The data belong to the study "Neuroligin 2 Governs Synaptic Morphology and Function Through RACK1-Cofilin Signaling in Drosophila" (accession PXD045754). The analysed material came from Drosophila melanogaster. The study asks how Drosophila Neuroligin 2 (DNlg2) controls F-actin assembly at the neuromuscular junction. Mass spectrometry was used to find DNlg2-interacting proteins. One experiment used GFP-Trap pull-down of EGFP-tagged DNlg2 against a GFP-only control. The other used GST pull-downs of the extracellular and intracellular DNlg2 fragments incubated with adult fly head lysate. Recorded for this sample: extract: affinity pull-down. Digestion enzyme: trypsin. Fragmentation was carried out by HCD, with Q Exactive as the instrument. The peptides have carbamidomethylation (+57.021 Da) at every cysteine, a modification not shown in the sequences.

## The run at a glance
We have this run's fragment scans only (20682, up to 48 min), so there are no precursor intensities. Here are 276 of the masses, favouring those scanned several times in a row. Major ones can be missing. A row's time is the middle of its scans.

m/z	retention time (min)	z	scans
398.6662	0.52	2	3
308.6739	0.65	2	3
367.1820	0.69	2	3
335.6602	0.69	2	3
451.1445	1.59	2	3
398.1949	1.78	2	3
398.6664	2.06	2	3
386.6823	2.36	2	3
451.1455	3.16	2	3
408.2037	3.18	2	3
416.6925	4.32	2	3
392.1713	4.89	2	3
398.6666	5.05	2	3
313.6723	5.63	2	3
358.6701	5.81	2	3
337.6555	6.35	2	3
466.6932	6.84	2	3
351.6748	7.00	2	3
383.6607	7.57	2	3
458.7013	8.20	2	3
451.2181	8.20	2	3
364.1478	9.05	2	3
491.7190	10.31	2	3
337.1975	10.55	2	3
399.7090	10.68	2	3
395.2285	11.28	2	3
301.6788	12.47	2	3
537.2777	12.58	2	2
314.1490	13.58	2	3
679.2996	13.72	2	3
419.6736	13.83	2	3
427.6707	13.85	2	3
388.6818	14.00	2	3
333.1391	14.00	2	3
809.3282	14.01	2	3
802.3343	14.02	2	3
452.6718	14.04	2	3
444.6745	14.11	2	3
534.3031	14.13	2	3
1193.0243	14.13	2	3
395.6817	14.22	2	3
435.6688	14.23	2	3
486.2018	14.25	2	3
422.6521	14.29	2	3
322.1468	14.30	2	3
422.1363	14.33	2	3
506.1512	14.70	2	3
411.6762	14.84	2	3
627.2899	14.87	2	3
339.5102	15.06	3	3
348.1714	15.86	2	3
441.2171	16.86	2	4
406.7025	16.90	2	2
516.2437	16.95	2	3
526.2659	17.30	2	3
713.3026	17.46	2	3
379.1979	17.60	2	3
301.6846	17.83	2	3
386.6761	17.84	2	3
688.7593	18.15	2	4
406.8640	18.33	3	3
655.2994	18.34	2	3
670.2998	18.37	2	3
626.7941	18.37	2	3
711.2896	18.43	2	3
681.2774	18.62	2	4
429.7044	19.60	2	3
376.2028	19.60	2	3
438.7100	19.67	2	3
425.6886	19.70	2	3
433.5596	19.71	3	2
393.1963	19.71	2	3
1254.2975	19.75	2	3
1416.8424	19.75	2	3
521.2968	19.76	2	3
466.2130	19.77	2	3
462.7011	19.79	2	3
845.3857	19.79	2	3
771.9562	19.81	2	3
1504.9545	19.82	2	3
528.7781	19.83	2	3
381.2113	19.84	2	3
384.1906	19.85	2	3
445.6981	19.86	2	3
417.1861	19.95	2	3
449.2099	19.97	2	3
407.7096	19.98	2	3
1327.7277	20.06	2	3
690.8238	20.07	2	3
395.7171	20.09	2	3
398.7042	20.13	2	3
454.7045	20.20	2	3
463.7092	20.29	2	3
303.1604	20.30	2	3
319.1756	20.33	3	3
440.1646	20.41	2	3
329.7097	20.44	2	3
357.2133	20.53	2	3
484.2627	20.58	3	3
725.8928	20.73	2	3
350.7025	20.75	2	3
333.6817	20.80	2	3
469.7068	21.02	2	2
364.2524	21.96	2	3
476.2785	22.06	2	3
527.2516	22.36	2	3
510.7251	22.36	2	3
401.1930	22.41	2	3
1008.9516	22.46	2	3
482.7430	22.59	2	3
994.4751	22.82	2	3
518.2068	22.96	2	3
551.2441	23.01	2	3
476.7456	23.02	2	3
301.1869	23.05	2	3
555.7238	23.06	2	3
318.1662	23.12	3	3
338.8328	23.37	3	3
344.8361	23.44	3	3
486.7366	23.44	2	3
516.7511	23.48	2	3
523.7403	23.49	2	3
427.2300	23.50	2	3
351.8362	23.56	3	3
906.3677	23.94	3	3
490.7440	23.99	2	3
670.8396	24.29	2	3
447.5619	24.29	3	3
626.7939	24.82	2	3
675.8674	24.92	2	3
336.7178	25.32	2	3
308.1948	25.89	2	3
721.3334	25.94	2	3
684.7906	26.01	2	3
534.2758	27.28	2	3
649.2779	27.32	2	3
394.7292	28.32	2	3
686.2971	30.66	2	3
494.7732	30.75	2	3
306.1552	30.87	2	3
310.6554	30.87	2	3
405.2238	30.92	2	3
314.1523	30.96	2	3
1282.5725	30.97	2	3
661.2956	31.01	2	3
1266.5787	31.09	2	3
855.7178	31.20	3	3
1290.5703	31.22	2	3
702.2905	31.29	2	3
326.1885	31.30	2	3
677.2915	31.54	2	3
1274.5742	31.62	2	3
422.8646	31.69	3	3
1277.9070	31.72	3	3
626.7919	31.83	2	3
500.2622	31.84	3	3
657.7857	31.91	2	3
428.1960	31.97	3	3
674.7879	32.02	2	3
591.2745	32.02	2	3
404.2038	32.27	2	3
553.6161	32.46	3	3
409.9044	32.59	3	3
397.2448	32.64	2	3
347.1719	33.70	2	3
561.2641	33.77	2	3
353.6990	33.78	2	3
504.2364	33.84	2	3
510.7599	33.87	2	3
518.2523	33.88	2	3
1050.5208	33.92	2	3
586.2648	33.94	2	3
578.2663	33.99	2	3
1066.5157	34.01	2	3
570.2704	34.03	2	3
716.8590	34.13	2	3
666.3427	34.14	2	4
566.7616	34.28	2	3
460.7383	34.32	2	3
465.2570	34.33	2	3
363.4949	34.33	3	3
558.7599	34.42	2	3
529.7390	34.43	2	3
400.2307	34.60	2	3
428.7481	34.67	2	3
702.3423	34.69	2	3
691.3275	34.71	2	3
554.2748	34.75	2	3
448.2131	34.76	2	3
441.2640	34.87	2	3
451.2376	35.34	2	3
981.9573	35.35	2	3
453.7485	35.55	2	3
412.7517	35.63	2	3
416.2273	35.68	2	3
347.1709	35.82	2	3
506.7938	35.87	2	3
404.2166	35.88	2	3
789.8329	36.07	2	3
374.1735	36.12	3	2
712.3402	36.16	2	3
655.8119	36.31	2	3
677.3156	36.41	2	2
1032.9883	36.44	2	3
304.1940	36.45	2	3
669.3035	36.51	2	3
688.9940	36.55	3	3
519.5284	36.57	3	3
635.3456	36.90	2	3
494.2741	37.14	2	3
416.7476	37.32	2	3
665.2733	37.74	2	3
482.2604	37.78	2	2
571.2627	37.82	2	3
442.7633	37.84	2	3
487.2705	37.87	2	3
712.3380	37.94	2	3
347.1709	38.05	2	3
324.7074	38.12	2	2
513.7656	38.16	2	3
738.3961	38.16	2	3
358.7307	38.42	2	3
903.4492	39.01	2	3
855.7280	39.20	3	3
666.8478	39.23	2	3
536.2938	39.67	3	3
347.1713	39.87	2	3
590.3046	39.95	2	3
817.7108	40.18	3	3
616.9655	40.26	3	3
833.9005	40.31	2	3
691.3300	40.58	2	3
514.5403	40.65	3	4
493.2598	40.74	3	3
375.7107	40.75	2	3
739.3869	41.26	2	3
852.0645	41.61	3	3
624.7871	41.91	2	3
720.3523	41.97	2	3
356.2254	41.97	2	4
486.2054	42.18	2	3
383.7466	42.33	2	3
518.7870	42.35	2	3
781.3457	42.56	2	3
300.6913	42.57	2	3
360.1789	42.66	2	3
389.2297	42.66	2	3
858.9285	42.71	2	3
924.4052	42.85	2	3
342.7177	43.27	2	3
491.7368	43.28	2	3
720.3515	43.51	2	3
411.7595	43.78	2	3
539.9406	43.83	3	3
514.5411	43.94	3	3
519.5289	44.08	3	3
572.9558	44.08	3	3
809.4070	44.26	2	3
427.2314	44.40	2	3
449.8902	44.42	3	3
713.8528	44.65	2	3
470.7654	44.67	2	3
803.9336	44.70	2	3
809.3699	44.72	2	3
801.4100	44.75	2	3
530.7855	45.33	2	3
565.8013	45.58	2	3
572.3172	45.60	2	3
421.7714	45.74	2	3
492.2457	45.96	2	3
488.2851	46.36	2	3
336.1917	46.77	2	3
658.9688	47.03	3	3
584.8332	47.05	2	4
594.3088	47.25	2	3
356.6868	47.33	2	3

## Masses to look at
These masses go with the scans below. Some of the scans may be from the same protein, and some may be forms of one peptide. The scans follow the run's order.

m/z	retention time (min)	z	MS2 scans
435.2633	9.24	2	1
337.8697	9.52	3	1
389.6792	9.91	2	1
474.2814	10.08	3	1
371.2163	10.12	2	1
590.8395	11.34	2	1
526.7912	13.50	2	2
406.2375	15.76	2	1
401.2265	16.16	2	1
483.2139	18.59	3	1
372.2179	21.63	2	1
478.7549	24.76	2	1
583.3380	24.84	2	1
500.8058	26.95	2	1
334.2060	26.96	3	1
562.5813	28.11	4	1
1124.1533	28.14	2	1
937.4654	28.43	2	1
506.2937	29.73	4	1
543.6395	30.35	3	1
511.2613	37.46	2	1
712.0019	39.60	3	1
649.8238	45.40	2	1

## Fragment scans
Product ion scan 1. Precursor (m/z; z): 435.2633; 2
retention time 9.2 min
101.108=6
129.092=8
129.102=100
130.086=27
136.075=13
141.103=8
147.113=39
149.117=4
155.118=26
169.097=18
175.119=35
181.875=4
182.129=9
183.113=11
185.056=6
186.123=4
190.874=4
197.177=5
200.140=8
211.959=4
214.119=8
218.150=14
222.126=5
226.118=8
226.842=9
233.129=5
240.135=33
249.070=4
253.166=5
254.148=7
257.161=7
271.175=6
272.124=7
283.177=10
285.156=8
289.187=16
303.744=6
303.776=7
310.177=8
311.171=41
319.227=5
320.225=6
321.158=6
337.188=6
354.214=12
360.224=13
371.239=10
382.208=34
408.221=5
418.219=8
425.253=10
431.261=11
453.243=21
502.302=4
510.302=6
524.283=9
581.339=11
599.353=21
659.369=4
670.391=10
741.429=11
Assignment: KAAPAAAAAK (confidence 0.99)
From: Large ribosomal subunit protein eL22 (RpL22, P50887)
Peak identities: 101.108 a1, 129.102 y1-H2O, 130.086 y1-NH3, 147.113 y1, 182.129 b2-H2O, 183.113 b2-NH3, 200.140 b2, 214.119 int AAA, 218.150 y2, 240.135 int AAP, 253.166 b3-H2O, 254.148 b3-NH3, 271.175 b3, 285.156 int AAAA, 289.187 y3, 311.171 int AAPA, 360.224 y4, 382.208 int PAAAA, 431.261 y5, 502.302 y6, 510.302 b6, 581.339 b7, 599.353 y7, 670.391 y8, 741.429 y9

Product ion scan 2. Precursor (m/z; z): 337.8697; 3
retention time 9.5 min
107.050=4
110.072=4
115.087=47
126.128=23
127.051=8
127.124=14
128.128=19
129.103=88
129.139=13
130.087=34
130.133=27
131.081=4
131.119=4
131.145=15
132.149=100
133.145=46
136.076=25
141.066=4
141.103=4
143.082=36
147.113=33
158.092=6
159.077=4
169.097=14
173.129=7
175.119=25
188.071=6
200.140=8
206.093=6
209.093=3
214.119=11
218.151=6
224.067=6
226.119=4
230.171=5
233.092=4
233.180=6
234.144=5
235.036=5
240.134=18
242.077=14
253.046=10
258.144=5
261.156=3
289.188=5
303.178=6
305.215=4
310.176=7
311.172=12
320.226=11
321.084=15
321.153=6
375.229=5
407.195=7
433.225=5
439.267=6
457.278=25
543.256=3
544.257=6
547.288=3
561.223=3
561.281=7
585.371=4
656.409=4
Assignment: AAAAAAKPAAAK (confidence 0.99)
From: Large ribosomal subunit protein eL22 (RpL22, P50887)
Peak identities: 115.087 a2, 129.103 y1-H2O, 130.087 y1-NH3, 143.082 b2, 147.113 y1, 200.140 y2-H2O, 214.119 b3, 218.151 y2, 240.134 int PAA, 289.188 y3, 311.172 int PAAA, 457.278 y5, 585.371 y6, 656.409 y7

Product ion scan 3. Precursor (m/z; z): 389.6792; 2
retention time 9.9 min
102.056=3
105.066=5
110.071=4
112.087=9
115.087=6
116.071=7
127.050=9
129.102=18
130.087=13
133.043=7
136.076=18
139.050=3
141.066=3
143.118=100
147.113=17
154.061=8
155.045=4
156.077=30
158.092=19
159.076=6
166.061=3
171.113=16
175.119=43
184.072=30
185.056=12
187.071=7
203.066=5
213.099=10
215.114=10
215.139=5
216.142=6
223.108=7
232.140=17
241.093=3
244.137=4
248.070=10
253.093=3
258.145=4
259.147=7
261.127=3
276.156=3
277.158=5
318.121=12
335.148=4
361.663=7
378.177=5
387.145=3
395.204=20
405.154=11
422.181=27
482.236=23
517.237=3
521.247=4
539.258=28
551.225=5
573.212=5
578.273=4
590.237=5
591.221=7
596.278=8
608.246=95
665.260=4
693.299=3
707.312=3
Assignment: AVGESCR (confidence 0.99)
From: UDP-glucose 4-epimerase (Gale, Q9W0P5)
Peak identities: 102.056 E immonium, 112.087 R-NH3 immonium, 133.043 C(cam) immonium, 143.118 a2, 158.092 y1-NH3, 159.076 int GE-CO, 171.113 b2, 175.119 y1, 187.071 int GE, 248.070 int SC, 318.121 y2-NH3, 335.148 y2, 405.154 y3-NH3, 422.181 y3, 551.225 y4, 590.237 y5-H2O, 591.221 y5-NH3, 608.246 y5, 707.312 y6

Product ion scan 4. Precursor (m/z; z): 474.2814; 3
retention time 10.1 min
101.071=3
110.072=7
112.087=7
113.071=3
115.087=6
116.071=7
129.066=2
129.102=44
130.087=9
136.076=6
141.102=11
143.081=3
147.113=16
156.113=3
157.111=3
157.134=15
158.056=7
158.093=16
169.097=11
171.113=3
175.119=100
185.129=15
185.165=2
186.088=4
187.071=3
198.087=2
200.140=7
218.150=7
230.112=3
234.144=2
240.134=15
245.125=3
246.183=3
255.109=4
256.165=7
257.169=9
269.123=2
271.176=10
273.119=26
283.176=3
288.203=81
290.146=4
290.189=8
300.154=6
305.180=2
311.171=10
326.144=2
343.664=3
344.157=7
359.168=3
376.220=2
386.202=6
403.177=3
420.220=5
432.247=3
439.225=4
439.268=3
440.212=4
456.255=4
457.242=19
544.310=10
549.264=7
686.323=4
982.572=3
Assignment: PAAAKPAAAKPAAASK (confidence 0.99)
From: Large ribosomal subunit protein eL22 (RpL22, P50887)
Peak identities: 129.102 y1-H2O, 130.087 y1-NH3, 141.102 a2, 147.113 y1, 169.097 b2, 234.144 y2, 240.134 b3, 283.176 a4, 305.180 y3, 311.171 b4, 376.220 y4, 439.268 b5, 544.310 y6, 982.572 y11

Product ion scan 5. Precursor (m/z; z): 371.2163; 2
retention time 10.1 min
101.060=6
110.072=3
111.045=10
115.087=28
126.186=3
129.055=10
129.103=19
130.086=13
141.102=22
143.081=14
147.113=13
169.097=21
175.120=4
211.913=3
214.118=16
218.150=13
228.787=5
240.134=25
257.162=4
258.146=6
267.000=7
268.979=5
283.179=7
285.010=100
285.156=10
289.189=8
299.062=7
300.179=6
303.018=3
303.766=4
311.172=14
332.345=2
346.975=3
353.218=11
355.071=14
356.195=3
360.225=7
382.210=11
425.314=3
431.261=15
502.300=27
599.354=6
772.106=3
Against scan 1, the neutral mass is about 128.09 Da lighter. Shared peaks include that scan's y1, y2, y3, y4, y5, y6 and y7. Shifted by that mass: scan 1's b3 to 143.081 (b2 here), b6 to 382.210 (b5 here).
Assignment: AAPAAAAAK (confidence 0.99)
From: Large ribosomal subunit protein eL22 (RpL22, P50887)
Peak identities: 115.087 a2, 129.103 y1-H2O, 130.086 y1-NH3, 143.081 b2, 147.113 y1, 214.118 int AAA, 218.150 y2, 240.134 b3, 283.179 a4, 285.156 int AAAA, 289.189 y3, 300.179 y7 2+, 311.172 b4, 360.225 y4, 382.210 b5, 431.261 y5, 502.300 y6, 599.354 y7

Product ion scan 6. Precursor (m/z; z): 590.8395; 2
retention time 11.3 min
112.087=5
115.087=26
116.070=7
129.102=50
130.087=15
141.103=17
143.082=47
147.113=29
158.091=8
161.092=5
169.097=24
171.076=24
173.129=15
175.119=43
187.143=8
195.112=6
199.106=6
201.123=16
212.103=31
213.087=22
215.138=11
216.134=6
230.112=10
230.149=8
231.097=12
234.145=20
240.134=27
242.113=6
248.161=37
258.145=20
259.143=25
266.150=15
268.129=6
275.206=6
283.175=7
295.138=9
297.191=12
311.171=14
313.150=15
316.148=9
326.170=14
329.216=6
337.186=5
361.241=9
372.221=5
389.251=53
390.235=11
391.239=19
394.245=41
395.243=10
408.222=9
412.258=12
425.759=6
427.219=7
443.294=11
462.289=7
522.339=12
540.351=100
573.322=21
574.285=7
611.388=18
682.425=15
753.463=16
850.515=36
Assignment: AASTPAAAPPAKK (confidence 0.99)
From: Large ribosomal subunit protein eL22 (RpL22, P50887)
Peak identities: 115.087 a2, 129.102 y1-H2O, 130.087 y1-NH3, 143.082 b2, 147.113 y1, 212.103 b3-H2O, 230.112 b3, 240.134 int PAA, 266.150 int APP, 275.206 y2, 297.191 int PAK, 311.171 int PAAA, 313.150 b4-H2O, 329.216 y3-NH3, 337.186 int AAPP, 394.245 int PPAK, 408.222 int PAAAP, 425.759 y9 2+, 443.294 y4, 540.351 y5, 611.388 y6, 682.425 y7, 753.463 y8, 850.515 y9

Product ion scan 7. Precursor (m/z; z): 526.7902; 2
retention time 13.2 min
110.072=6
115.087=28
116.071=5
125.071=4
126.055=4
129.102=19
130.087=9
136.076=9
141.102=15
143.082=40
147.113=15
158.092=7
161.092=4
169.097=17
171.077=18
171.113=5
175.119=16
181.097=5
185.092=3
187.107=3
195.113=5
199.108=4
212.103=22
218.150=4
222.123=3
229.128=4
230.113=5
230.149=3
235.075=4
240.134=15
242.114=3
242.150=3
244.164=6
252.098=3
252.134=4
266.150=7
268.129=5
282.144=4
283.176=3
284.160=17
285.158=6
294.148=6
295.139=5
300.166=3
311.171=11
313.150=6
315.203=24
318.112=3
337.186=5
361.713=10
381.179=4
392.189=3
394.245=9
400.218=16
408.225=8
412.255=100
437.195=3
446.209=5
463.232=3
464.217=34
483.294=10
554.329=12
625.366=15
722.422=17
Compared with scan 6, this peptide measures about 128.10 Da lighter. Shared peaks include scan 6's b2, b3 and y1. Moved by the same mass: that scan's y4 to 315.203 (y3 here), y5 to 412.255 (y4 here), y6 to 483.294 (y5 here), y7 to 554.329 (y6 here), y8 to 625.366 (y7 here).
Assignment: AASTPAAAPPAK (confidence 0.99)
From: Large ribosomal subunit protein eL22 (RpL22, P50887)
Peak identities: 115.087 a2, 125.071 b2-H2O, 129.102 y1-H2O, 130.087 y1-NH3, 141.102 int PA-CO, 143.082 b2, 147.113 y1, 169.097 int PA, 171.113 int TP-CO, 181.097 int TP-H2O, 195.113 int PP, 199.108 int TP, 212.103 b3-H2O, 218.150 y2, 230.113 b3, 240.134 int PAA, 266.150 int APP, 311.171 int PAAA, 313.150 b4-H2O, 315.203 y3, 337.186 int AAPP, 361.713 y8 2+, 394.245 y4-H2O, 408.225 int PAAAP, 412.255 y4, 483.294 y5, 554.329 y6, 625.366 y7, 722.422 y8

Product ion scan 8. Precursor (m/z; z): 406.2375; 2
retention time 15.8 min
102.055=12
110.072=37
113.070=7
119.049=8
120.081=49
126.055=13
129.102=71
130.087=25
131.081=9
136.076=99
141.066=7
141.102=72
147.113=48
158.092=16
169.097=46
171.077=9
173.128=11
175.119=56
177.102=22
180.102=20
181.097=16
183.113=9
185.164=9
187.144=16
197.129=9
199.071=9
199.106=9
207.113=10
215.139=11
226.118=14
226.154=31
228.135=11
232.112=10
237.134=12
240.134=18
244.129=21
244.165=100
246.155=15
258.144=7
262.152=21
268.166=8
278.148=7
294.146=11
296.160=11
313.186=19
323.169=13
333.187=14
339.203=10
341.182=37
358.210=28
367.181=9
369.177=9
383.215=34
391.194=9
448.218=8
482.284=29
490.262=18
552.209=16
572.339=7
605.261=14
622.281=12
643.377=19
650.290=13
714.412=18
Assignment: PAATINPK (confidence 0.99)
From: Aspartyl-tRNA synthetase, mitochondrial, isoform D (AspRS-m, M9PDL2)
Peak identities: 129.102 y1-H2O, 130.087 y1-NH3, 141.102 a2, 147.113 y1, 169.097 b2, 226.118 int AAT-H2O, 226.154 y2-H2O, 240.134 b3, 244.129 int AAT, 244.165 y2, 313.186 y6-H2O 2+, 323.169 b4-H2O, 341.182 b4, 358.210 y3, 572.339 y5, 643.377 y6, 714.412 y7

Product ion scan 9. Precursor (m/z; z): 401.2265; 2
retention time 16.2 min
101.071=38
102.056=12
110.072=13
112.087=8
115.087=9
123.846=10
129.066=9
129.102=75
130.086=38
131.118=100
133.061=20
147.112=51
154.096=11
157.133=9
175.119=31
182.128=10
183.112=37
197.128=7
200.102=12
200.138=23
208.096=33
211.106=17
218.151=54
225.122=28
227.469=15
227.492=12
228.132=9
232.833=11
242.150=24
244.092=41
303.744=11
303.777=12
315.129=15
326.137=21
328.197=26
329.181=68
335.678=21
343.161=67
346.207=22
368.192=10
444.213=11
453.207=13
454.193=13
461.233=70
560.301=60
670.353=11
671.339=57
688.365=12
Assignment: LQVDQAK (confidence 0.99)
From: Phosphate carrier protein, mitochondrial (Mpcp2, Q9XZE4)
Peak identities: 101.071 Q immonium, 129.102 y1-H2O, 130.086 y1-NH3, 147.112 y1, 200.102 int QA, 200.138 y2-H2O, 218.151 y2, 225.122 b2-NH3, 228.132 int QV, 242.150 b2, 244.092 int DQ, 315.129 int DQA, 328.197 y3-H2O, 329.181 y3-NH3, 335.678 y6-H2O 2+, 343.161 int QVD, 346.207 y3, 444.213 y4-NH3, 461.233 y4, 560.301 y5, 670.353 y6-H2O, 671.339 y6-NH3, 688.365 y6

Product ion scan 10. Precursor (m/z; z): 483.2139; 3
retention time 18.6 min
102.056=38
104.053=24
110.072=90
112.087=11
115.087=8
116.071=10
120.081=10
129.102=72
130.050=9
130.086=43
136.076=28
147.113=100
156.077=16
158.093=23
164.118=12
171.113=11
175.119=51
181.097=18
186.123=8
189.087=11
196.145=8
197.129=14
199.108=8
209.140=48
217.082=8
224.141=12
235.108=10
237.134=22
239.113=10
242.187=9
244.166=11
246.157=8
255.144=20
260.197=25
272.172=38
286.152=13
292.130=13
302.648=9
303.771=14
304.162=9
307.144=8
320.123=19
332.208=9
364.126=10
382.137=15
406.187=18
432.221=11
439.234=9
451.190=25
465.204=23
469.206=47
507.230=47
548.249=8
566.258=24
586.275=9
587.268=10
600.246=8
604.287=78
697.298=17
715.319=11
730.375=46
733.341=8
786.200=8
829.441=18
Assignment: EGGKDPMEPTCAR (confidence 0.99)
From: Cellular repressor of E1A-stimulated genes CREG (CREG, O76804)
Peak identities: 102.056 a1, 104.053 M immonium, 112.087 R-NH3 immonium, 158.093 y1-NH3, 175.119 y1, 235.108 b5-H2O 2+, 246.157 y2, 302.648 y5 2+, 406.187 y3, 469.206 b5-H2O, 507.230 y4, 566.258 b6-H2O, 586.275 y5-H2O, 587.268 y5-NH3, 604.287 y5, 697.298 b7-H2O, 715.319 b7, 733.341 y6

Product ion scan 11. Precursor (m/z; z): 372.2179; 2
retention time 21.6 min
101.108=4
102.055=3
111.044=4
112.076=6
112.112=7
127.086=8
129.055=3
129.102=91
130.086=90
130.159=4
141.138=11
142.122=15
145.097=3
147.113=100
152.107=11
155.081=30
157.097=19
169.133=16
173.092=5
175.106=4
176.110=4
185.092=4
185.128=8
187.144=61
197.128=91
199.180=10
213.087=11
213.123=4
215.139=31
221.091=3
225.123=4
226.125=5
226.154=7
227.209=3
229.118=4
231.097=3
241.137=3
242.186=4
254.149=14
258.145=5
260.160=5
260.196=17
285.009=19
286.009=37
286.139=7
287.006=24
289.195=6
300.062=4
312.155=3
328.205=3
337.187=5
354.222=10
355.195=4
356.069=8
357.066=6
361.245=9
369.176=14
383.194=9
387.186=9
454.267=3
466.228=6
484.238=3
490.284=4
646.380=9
Assignment: PGVETIK (confidence 0.99)
From: Eukaryotic translation initiation factor 3 subunit G-1 (eIF3g1, Q9W4X7)
Peak identities: 101.108 K immonium, 102.055 E immonium, 127.086 a2, 129.102 y1-H2O, 130.086 y1-NH3, 147.113 y1, 155.081 b2, 226.154 a3, 242.186 y2-H2O, 254.149 b3, 260.196 y2, 286.139 int GVE, 355.195 a4, 361.245 y3, 383.194 b4, 387.186 int GVET, 466.228 b5-H2O, 484.238 b5, 490.284 y4, 646.380 y6

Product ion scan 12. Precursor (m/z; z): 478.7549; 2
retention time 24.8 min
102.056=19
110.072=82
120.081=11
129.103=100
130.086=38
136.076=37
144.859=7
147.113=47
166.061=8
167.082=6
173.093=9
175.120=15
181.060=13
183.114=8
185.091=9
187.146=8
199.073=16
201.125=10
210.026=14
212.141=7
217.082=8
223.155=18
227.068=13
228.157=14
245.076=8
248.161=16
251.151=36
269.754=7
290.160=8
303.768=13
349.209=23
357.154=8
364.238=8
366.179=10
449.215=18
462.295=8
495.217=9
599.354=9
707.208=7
Assignment: EDIHITTK (confidence 0.99)
From: BcDNA.GH10614 (Ar3, Q9Y112)
Peak identities: 102.056 a1, 110.072 H immonium, 129.103 y1-H2O, 130.086 y1-NH3, 147.113 y1, 217.082 a2, 227.068 b2-H2O, 245.076 b2, 248.161 y2, 349.209 y3, 364.238 int IHI, 366.179 int DIH, 462.295 y4, 495.217 b4, 599.354 y5

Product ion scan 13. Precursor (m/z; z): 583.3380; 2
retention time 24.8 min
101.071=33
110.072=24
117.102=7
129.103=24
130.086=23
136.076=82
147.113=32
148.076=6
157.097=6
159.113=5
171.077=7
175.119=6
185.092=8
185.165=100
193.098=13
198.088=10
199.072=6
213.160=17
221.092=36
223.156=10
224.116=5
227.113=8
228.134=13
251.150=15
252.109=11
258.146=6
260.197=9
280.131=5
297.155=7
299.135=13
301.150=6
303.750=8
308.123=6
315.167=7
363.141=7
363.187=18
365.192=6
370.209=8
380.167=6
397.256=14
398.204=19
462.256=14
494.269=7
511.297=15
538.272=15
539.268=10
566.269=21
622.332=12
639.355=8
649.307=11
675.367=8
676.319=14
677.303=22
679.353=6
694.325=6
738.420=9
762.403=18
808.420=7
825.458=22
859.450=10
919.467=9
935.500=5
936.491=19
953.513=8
Assignment: LVQSVQNHIK (confidence 0.99)
From: Thioredoxin reductase 1, mitochondrial (Trxr1, P91938)
Peak identities: 101.071 Q immonium, 110.072 H immonium, 129.103 y1-H2O, 130.086 y1-NH3, 147.113 y1, 185.165 a2, 213.160 b2, 260.197 y2, 297.155 int VQS-H2O, 315.167 int VQS, 365.192 int NHI, 380.167 int QNH, 397.256 y3, 494.269 y4-NH3, 511.297 y4, 622.332 y5-NH3, 639.355 y5, 738.420 y6, 808.420 y7-NH3, 825.458 y7, 935.500 y8-H2O, 936.491 y8-NH3, 953.513 y8

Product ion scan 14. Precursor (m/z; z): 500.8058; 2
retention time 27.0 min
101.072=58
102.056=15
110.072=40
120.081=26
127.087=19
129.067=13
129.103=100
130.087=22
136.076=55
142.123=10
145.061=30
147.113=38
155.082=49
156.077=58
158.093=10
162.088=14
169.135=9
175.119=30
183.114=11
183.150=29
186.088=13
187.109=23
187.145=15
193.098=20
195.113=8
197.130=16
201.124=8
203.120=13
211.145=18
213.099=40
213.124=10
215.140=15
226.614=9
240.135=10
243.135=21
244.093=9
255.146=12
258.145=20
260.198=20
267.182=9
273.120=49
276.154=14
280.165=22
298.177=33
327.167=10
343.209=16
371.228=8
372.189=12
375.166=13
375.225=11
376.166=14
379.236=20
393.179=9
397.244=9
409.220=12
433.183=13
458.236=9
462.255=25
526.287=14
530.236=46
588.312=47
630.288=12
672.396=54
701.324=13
Assignment: KTVPLSVEK (confidence 0.90)
From: Thioredoxin reductase 1, mitochondrial (Trxr1, P91938)
Peak identities: 102.056 E immonium, 129.103 y1-H2O, 130.087 y1-NH3, 147.113 y1, 213.124 b2-NH3, 258.145 y2-H2O, 276.154 y2, 375.225 y3, 462.255 y4, 672.396 y6

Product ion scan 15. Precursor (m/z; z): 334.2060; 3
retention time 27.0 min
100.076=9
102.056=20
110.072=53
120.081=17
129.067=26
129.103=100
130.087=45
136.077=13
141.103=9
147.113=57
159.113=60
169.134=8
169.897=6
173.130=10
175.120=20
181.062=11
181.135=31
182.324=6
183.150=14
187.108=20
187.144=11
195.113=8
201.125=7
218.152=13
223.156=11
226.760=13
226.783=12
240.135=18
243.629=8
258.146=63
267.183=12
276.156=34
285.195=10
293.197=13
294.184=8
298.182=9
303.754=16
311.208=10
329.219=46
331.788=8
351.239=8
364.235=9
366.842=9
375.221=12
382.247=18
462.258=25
Same neutral mass as scan 14, at another charge and at about the same time. Recurring here: scan 14's y1, y2, y3 and y4.
Assignment: KTVPLSVEK (confidence 0.99)
From: Thioredoxin reductase 1, mitochondrial (Trxr1, P91938)
Peak identities: 102.056 E immonium, 129.103 y1-H2O, 130.087 y1-NH3, 147.113 y1, 258.146 y2-H2O, 276.156 y2, 311.208 b3-H2O, 329.219 b3, 375.221 y3, 462.258 y4

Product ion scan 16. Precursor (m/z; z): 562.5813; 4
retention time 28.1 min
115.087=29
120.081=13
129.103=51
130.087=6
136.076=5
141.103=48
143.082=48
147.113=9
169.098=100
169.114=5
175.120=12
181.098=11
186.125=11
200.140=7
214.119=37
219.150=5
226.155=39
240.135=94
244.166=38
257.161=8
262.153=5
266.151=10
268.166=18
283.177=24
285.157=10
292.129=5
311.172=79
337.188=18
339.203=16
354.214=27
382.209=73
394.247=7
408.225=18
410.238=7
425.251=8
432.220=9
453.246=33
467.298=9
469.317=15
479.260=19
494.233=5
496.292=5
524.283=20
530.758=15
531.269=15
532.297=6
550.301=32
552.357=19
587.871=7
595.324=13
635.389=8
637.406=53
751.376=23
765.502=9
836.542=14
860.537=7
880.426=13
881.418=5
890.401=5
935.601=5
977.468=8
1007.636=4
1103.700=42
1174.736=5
Assignment: AAAPAAAAPAPAAAAPAVAKPAPKPK (confidence 0.99)
From: Large ribosomal subunit protein eL22 (RpL22, P50887)
Peak identities: 115.087 a2, 129.103 y1-H2O, 130.087 y1-NH3, 141.103 int AP-CO, 143.082 b2, 147.113 y1, 169.098 int AP, 186.125 a3, 200.140 int AK, 214.119 b3, 226.155 y2-H2O, 240.135 int AAP, 244.166 y2, 266.151 int PAP, 268.166 int PAV, 283.177 a4, 285.157 int AAAA, 311.172 b4, 337.188 int APAP, 339.203 int APAV, 354.214 a5, 382.209 b5, 394.247 int KPAP, 408.225 int PAPAA, 425.251 a6, 453.246 b6, 467.298 int PAVAK, 469.317 y4, 479.260 int PAAAAP, 496.292 a7, 524.283 b7, 552.357 y11 2+, 587.871 y12 2+, 595.324 b8, 637.406 y6, 765.502 y7, 836.542 y8, 935.601 y9, 1103.700 y11, 1174.736 y12

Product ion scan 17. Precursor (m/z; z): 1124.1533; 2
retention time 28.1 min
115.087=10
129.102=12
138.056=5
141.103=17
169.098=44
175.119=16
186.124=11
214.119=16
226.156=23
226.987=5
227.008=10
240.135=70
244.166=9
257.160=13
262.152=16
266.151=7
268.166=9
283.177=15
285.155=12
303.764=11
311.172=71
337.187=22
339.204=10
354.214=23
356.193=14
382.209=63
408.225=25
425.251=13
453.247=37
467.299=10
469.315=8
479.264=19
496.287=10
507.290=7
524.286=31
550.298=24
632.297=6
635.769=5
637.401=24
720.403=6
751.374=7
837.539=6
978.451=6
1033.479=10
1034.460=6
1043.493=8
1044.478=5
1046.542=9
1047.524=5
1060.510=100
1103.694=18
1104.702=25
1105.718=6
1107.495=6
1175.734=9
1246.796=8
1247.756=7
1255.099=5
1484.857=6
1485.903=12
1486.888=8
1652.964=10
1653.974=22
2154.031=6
Same neutral mass as scan 16, at another charge and at about the same time. Recurring here: scan 16's b4, b5, b6, b7, y2, y4, y6 and y11.
Assignment: AAAPAAAAPAPAAAAPAVAKPAPKPK (confidence 0.90)
From: Large ribosomal subunit protein eL22 (RpL22, P50887)
Peak identities: 115.087 a2, 129.102 y1-H2O, 186.124 a3, 214.119 b3, 226.156 y2-H2O, 240.135 int AAP, 244.166 y2, 266.151 int PAP, 268.166 int PAV, 283.177 a4, 285.155 int AAAA, 311.172 b4, 337.187 int APAP, 339.204 int APAV, 354.214 a5, 382.209 b5, 408.225 int PAPAA, 425.251 a6, 453.247 b6, 467.299 int PAVAK, 469.315 y4, 479.264 int PAAAAP, 496.287 a7, 524.286 b7, 637.401 y6, 1103.694 y11

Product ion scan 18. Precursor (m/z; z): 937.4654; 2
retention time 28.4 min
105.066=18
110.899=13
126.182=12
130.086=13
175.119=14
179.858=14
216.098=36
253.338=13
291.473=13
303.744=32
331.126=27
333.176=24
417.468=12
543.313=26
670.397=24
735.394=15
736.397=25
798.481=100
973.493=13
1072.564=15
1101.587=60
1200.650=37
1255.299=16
Assignment: SQDNTQVSTDVRPIGEK (confidence 0.90)
From: Mitochondrial import inner membrane translocase subunit Tim21 (Dmel\CG7382, Q9VMR0)
Peak identities: 130.086 y1-NH3, 216.098 b2, 331.126 b3, 333.176 y3, 543.313 y5, 798.481 y7, 1101.587 y10, 1200.650 y11

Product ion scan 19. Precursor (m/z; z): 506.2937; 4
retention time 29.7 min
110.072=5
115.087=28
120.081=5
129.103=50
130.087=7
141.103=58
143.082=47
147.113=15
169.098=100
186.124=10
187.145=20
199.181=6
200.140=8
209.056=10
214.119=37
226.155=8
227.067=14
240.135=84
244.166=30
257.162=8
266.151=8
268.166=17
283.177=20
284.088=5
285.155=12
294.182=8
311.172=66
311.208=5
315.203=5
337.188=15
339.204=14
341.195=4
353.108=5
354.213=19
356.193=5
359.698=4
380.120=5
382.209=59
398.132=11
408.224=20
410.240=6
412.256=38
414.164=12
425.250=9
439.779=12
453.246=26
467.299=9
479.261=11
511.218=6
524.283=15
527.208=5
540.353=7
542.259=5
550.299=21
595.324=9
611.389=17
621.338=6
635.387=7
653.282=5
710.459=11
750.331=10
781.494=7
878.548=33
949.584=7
Compared with scan 17, the neutral mass is about 225.15 Da lighter. Shared peaks include scan 17's b3, b4, b5, b6, b7 and y2. Shifted by that mass: that scan's y6 to 412.256 (y4 here), y11 to 878.548 (y9 here).
Assignment: AAAPAAAAPAPAAAAPAVAKPAPK (confidence 0.99)
From: Large ribosomal subunit protein eL22 (RpL22, P50887)
Peak identities: 115.087 a2, 129.103 y1-H2O, 130.087 y1-NH3, 141.103 int AP-CO, 143.082 b2, 147.113 y1, 169.098 int AP, 186.124 a3, 200.140 int AK, 214.119 b3, 226.155 y2-H2O, 240.135 int AAP, 244.166 y2, 266.151 int PAP, 268.166 int PAV, 283.177 a4, 285.155 int AAAA, 311.172 b4, 315.203 y3, 337.188 int APAP, 339.204 int APAV, 354.213 a5, 382.209 b5, 408.224 int PAPAA, 412.256 y4, 425.250 a6, 439.779 y9 2+, 453.246 b6, 467.299 int PAVAK, 479.261 int PAAAAP, 524.283 b7, 540.353 y5, 595.324 b8, 611.389 y6, 710.459 y7, 781.494 y8, 878.548 y9, 949.584 y10

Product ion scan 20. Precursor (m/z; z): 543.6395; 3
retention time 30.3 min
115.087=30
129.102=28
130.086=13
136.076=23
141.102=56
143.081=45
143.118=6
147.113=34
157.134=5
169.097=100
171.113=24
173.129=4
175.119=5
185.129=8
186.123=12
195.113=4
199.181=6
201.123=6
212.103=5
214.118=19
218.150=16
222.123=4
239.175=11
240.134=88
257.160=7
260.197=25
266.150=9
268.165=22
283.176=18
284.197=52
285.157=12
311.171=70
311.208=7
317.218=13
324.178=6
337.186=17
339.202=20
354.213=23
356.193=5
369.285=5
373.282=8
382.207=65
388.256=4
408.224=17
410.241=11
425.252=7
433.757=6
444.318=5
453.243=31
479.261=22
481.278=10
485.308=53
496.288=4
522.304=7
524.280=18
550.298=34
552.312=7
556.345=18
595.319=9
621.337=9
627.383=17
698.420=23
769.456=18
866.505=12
Against scan 19, the neutral mass is about 393.25 Da lighter. The peaks in common include that scan's b2, b3, b4, b5, b6, b7, b8 and y1. Moved by the same mass: scan 19's y7 to 317.218 (y3 here), y9 to 485.308 (y5 here), y10 to 556.345 (y6 here).
Assignment: AAAPAAAAPAPAAAAPAVAK (confidence 0.99)
From: Large ribosomal subunit protein eL22 (RpL22, P50887)
Peak identities: 115.087 a2, 129.102 y1-H2O, 130.086 y1-NH3, 141.102 int AP-CO, 143.081 b2, 143.118 int AV-CO, 147.113 y1, 169.097 int AP, 171.113 int AV, 186.123 a3, 201.123 y2-NH3, 214.118 b3, 218.150 y2, 240.134 int AAP, 266.150 int PAP, 268.165 int PAV, 283.176 a4, 285.157 int AAAA, 311.171 b4, 317.218 y3, 337.186 int APAP, 339.202 int APAV, 354.213 a5, 382.207 b5, 388.256 y4, 408.224 int PAPAA, 425.252 a6, 433.757 y10 2+, 453.243 b6, 479.261 int PAAAAP, 485.308 y5, 496.288 a7, 524.280 b7, 556.345 y6, 595.319 b8, 627.383 y7, 698.420 y8, 769.456 y9, 866.505 y10

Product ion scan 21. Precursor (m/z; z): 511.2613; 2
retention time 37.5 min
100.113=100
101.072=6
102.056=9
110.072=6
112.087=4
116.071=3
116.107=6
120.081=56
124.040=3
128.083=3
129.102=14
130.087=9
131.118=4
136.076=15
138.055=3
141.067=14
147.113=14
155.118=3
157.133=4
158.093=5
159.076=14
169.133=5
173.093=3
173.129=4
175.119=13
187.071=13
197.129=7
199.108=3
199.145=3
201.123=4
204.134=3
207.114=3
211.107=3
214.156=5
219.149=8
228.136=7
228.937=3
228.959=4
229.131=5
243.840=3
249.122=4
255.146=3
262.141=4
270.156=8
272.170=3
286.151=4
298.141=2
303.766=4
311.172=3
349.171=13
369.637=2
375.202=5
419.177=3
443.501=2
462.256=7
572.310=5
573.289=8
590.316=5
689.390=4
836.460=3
Assignment: unknown

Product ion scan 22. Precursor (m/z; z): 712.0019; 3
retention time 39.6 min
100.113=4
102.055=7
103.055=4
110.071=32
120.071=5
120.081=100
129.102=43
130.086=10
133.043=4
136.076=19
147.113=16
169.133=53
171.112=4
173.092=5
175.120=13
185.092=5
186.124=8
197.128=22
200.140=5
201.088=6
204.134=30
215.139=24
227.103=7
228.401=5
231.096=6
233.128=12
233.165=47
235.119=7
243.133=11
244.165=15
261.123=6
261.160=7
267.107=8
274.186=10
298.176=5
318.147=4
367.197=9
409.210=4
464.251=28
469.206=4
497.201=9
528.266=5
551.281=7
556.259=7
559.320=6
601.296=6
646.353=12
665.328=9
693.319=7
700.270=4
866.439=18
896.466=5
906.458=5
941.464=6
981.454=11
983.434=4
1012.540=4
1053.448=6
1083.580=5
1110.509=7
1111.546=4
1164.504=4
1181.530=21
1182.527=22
Assignment: FLPVTEEHPTGNCTSPYGK (confidence 0.90)
From: UDP-glucose 4-epimerase (Gale, Q9W0P5)
Peak identities: 102.055 E immonium, 110.071 H immonium, 120.081 F immonium, 129.102 y1-H2O, 130.086 y1-NH3, 133.043 C(cam) immonium, 136.076 Y immonium, 147.113 y1, 169.133 int PV-CO, 185.092 int SP, 186.124 y2-H2O, 197.128 int PV, 204.134 y2, 231.096 int TE, 233.128 int PY-CO, 233.165 a2, 235.119 int HP, 261.123 int PY, 261.160 b2, 267.107 int EH, 298.176 int PVT, 318.147 int PYG, 367.197 y3, 464.251 y4, 497.201 int TEEH, 551.281 y5, 556.259 int PVTEE, 693.319 int PVTEEH, 983.434 y9, 1164.504 y11-NH3, 1181.530 y11, 1182.527 y11 13C
Looks chimeric with: ELAEDGYSGVEVR, charge 2, m/z 712.34; its peaks: 175.120 y1, 243.133 b2, 274.186 y2, 559.320 y5, 646.353 y6, 866.439 y8, 1110.509 y10

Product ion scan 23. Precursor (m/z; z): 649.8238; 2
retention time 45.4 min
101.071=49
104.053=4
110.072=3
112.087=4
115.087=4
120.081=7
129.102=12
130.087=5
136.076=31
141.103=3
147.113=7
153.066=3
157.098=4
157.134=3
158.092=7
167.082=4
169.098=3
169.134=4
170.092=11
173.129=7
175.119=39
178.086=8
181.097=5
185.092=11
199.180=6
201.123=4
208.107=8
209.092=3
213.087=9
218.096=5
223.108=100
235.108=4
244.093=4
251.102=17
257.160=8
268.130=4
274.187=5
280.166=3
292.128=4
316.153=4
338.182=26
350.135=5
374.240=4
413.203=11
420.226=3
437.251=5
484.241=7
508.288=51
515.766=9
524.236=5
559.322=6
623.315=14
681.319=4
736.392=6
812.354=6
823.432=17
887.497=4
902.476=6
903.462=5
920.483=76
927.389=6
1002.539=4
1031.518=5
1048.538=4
Assignment: SYQPSLDAYVR (confidence 0.99)
From: Cellular repressor of E1A-stimulated genes CREG (CREG, O76804)
Peak identities: 101.071 Q immonium, 112.087 R-NH3 immonium, 136.076 Y immonium, 157.098 int PS-CO, 158.092 y1-NH3, 167.082 int PS-H2O, 173.129 int SL-CO, 175.119 y1, 185.092 int PS, 201.123 int SL, 223.108 a2, 235.108 int AY, 251.102 b2, 257.160 y2-NH3, 274.187 y2, 292.128 int YQ, 350.135 int DAY, 413.203 int PSLD, 420.226 y3-NH3, 437.251 y3, 484.241 int PSLDA, 508.288 y4, 515.766 y9-H2O 2+, 623.315 y5, 736.392 y6, 823.432 y7, 902.476 y8-H2O, 903.462 y8-NH3, 920.483 y8, 1031.518 y9-NH3, 1048.538 y9

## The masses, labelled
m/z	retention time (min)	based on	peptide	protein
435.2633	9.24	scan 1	KAAPAAAAAK	RpL22
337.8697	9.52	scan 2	AAAAAAKPAAAK	RpL22
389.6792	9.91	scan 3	AVGESCR	Gale
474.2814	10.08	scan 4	PAAAKPAAAKPAAASK	RpL22
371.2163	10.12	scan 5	AAPAAAAAK	RpL22
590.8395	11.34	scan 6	AASTPAAAPPAKK	RpL22
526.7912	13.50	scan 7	AASTPAAAPPAK	RpL22
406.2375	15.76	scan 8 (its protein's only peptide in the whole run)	PAATINPK	AspRS-m (rests on one peptide)
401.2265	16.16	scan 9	LQVDQAK	Mpcp2
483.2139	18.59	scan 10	EGGKDPMEPTCAR	CREG
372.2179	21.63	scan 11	PGVETIK	eIF3g1
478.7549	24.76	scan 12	EDIHITTK	Ar3
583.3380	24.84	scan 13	LVQSVQNHIK	Trxr1
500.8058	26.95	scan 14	KTVPLSVEK	Trxr1
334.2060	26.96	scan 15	KTVPLSVEK	Trxr1
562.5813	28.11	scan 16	AAAPAAAAPAPAAAAPAVAKPAPKPK	RpL22
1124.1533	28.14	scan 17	AAAPAAAAPAPAAAAPAVAKPAPKPK	RpL22
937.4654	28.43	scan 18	SQDNTQVSTDVRPIGEK	Mitochondrial import inner membrane translocase subunit Tim21 (Q9VMR0)
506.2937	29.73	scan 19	AAAPAAAAPAPAAAAPAVAKPAPK	RpL22
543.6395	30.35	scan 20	AAAPAAAAPAPAAAAPAVAK	RpL22
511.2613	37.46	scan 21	unassigned	-
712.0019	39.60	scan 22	FLPVTEEHPTGNCTSPYGK	Gale
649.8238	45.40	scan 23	SYQPSLDAYVR	CREG

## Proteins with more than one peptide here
- Scans 1, 2, 4, 5, 6, 7, 16, 17, 19 and 20: 9 peptides of Large ribosomal subunit protein eL22 (RpL22, P50887). These scans cover residues 23-32, 65-87, 120-132 and 138-163 of its 299 residues.
- Scans 3 and 22: 2 peptides of UDP-glucose 4-epimerase (Gale, Q9W0P5). These scans cover residues 94-100 and 142-160 of its 350 residues.
- Scans 10 and 23: 2 peptides of Cellular repressor of E1A-stimulated genes CREG (CREG, O76804). These scans cover residues 127-139 and 155-165 of its 211 residues.
- Scans 13, 14 and 15: 2 peptides of Thioredoxin reductase 1, mitochondrial (Trxr1, P91938). These scans cover residues 204-213 and 352-360 of its 596 residues.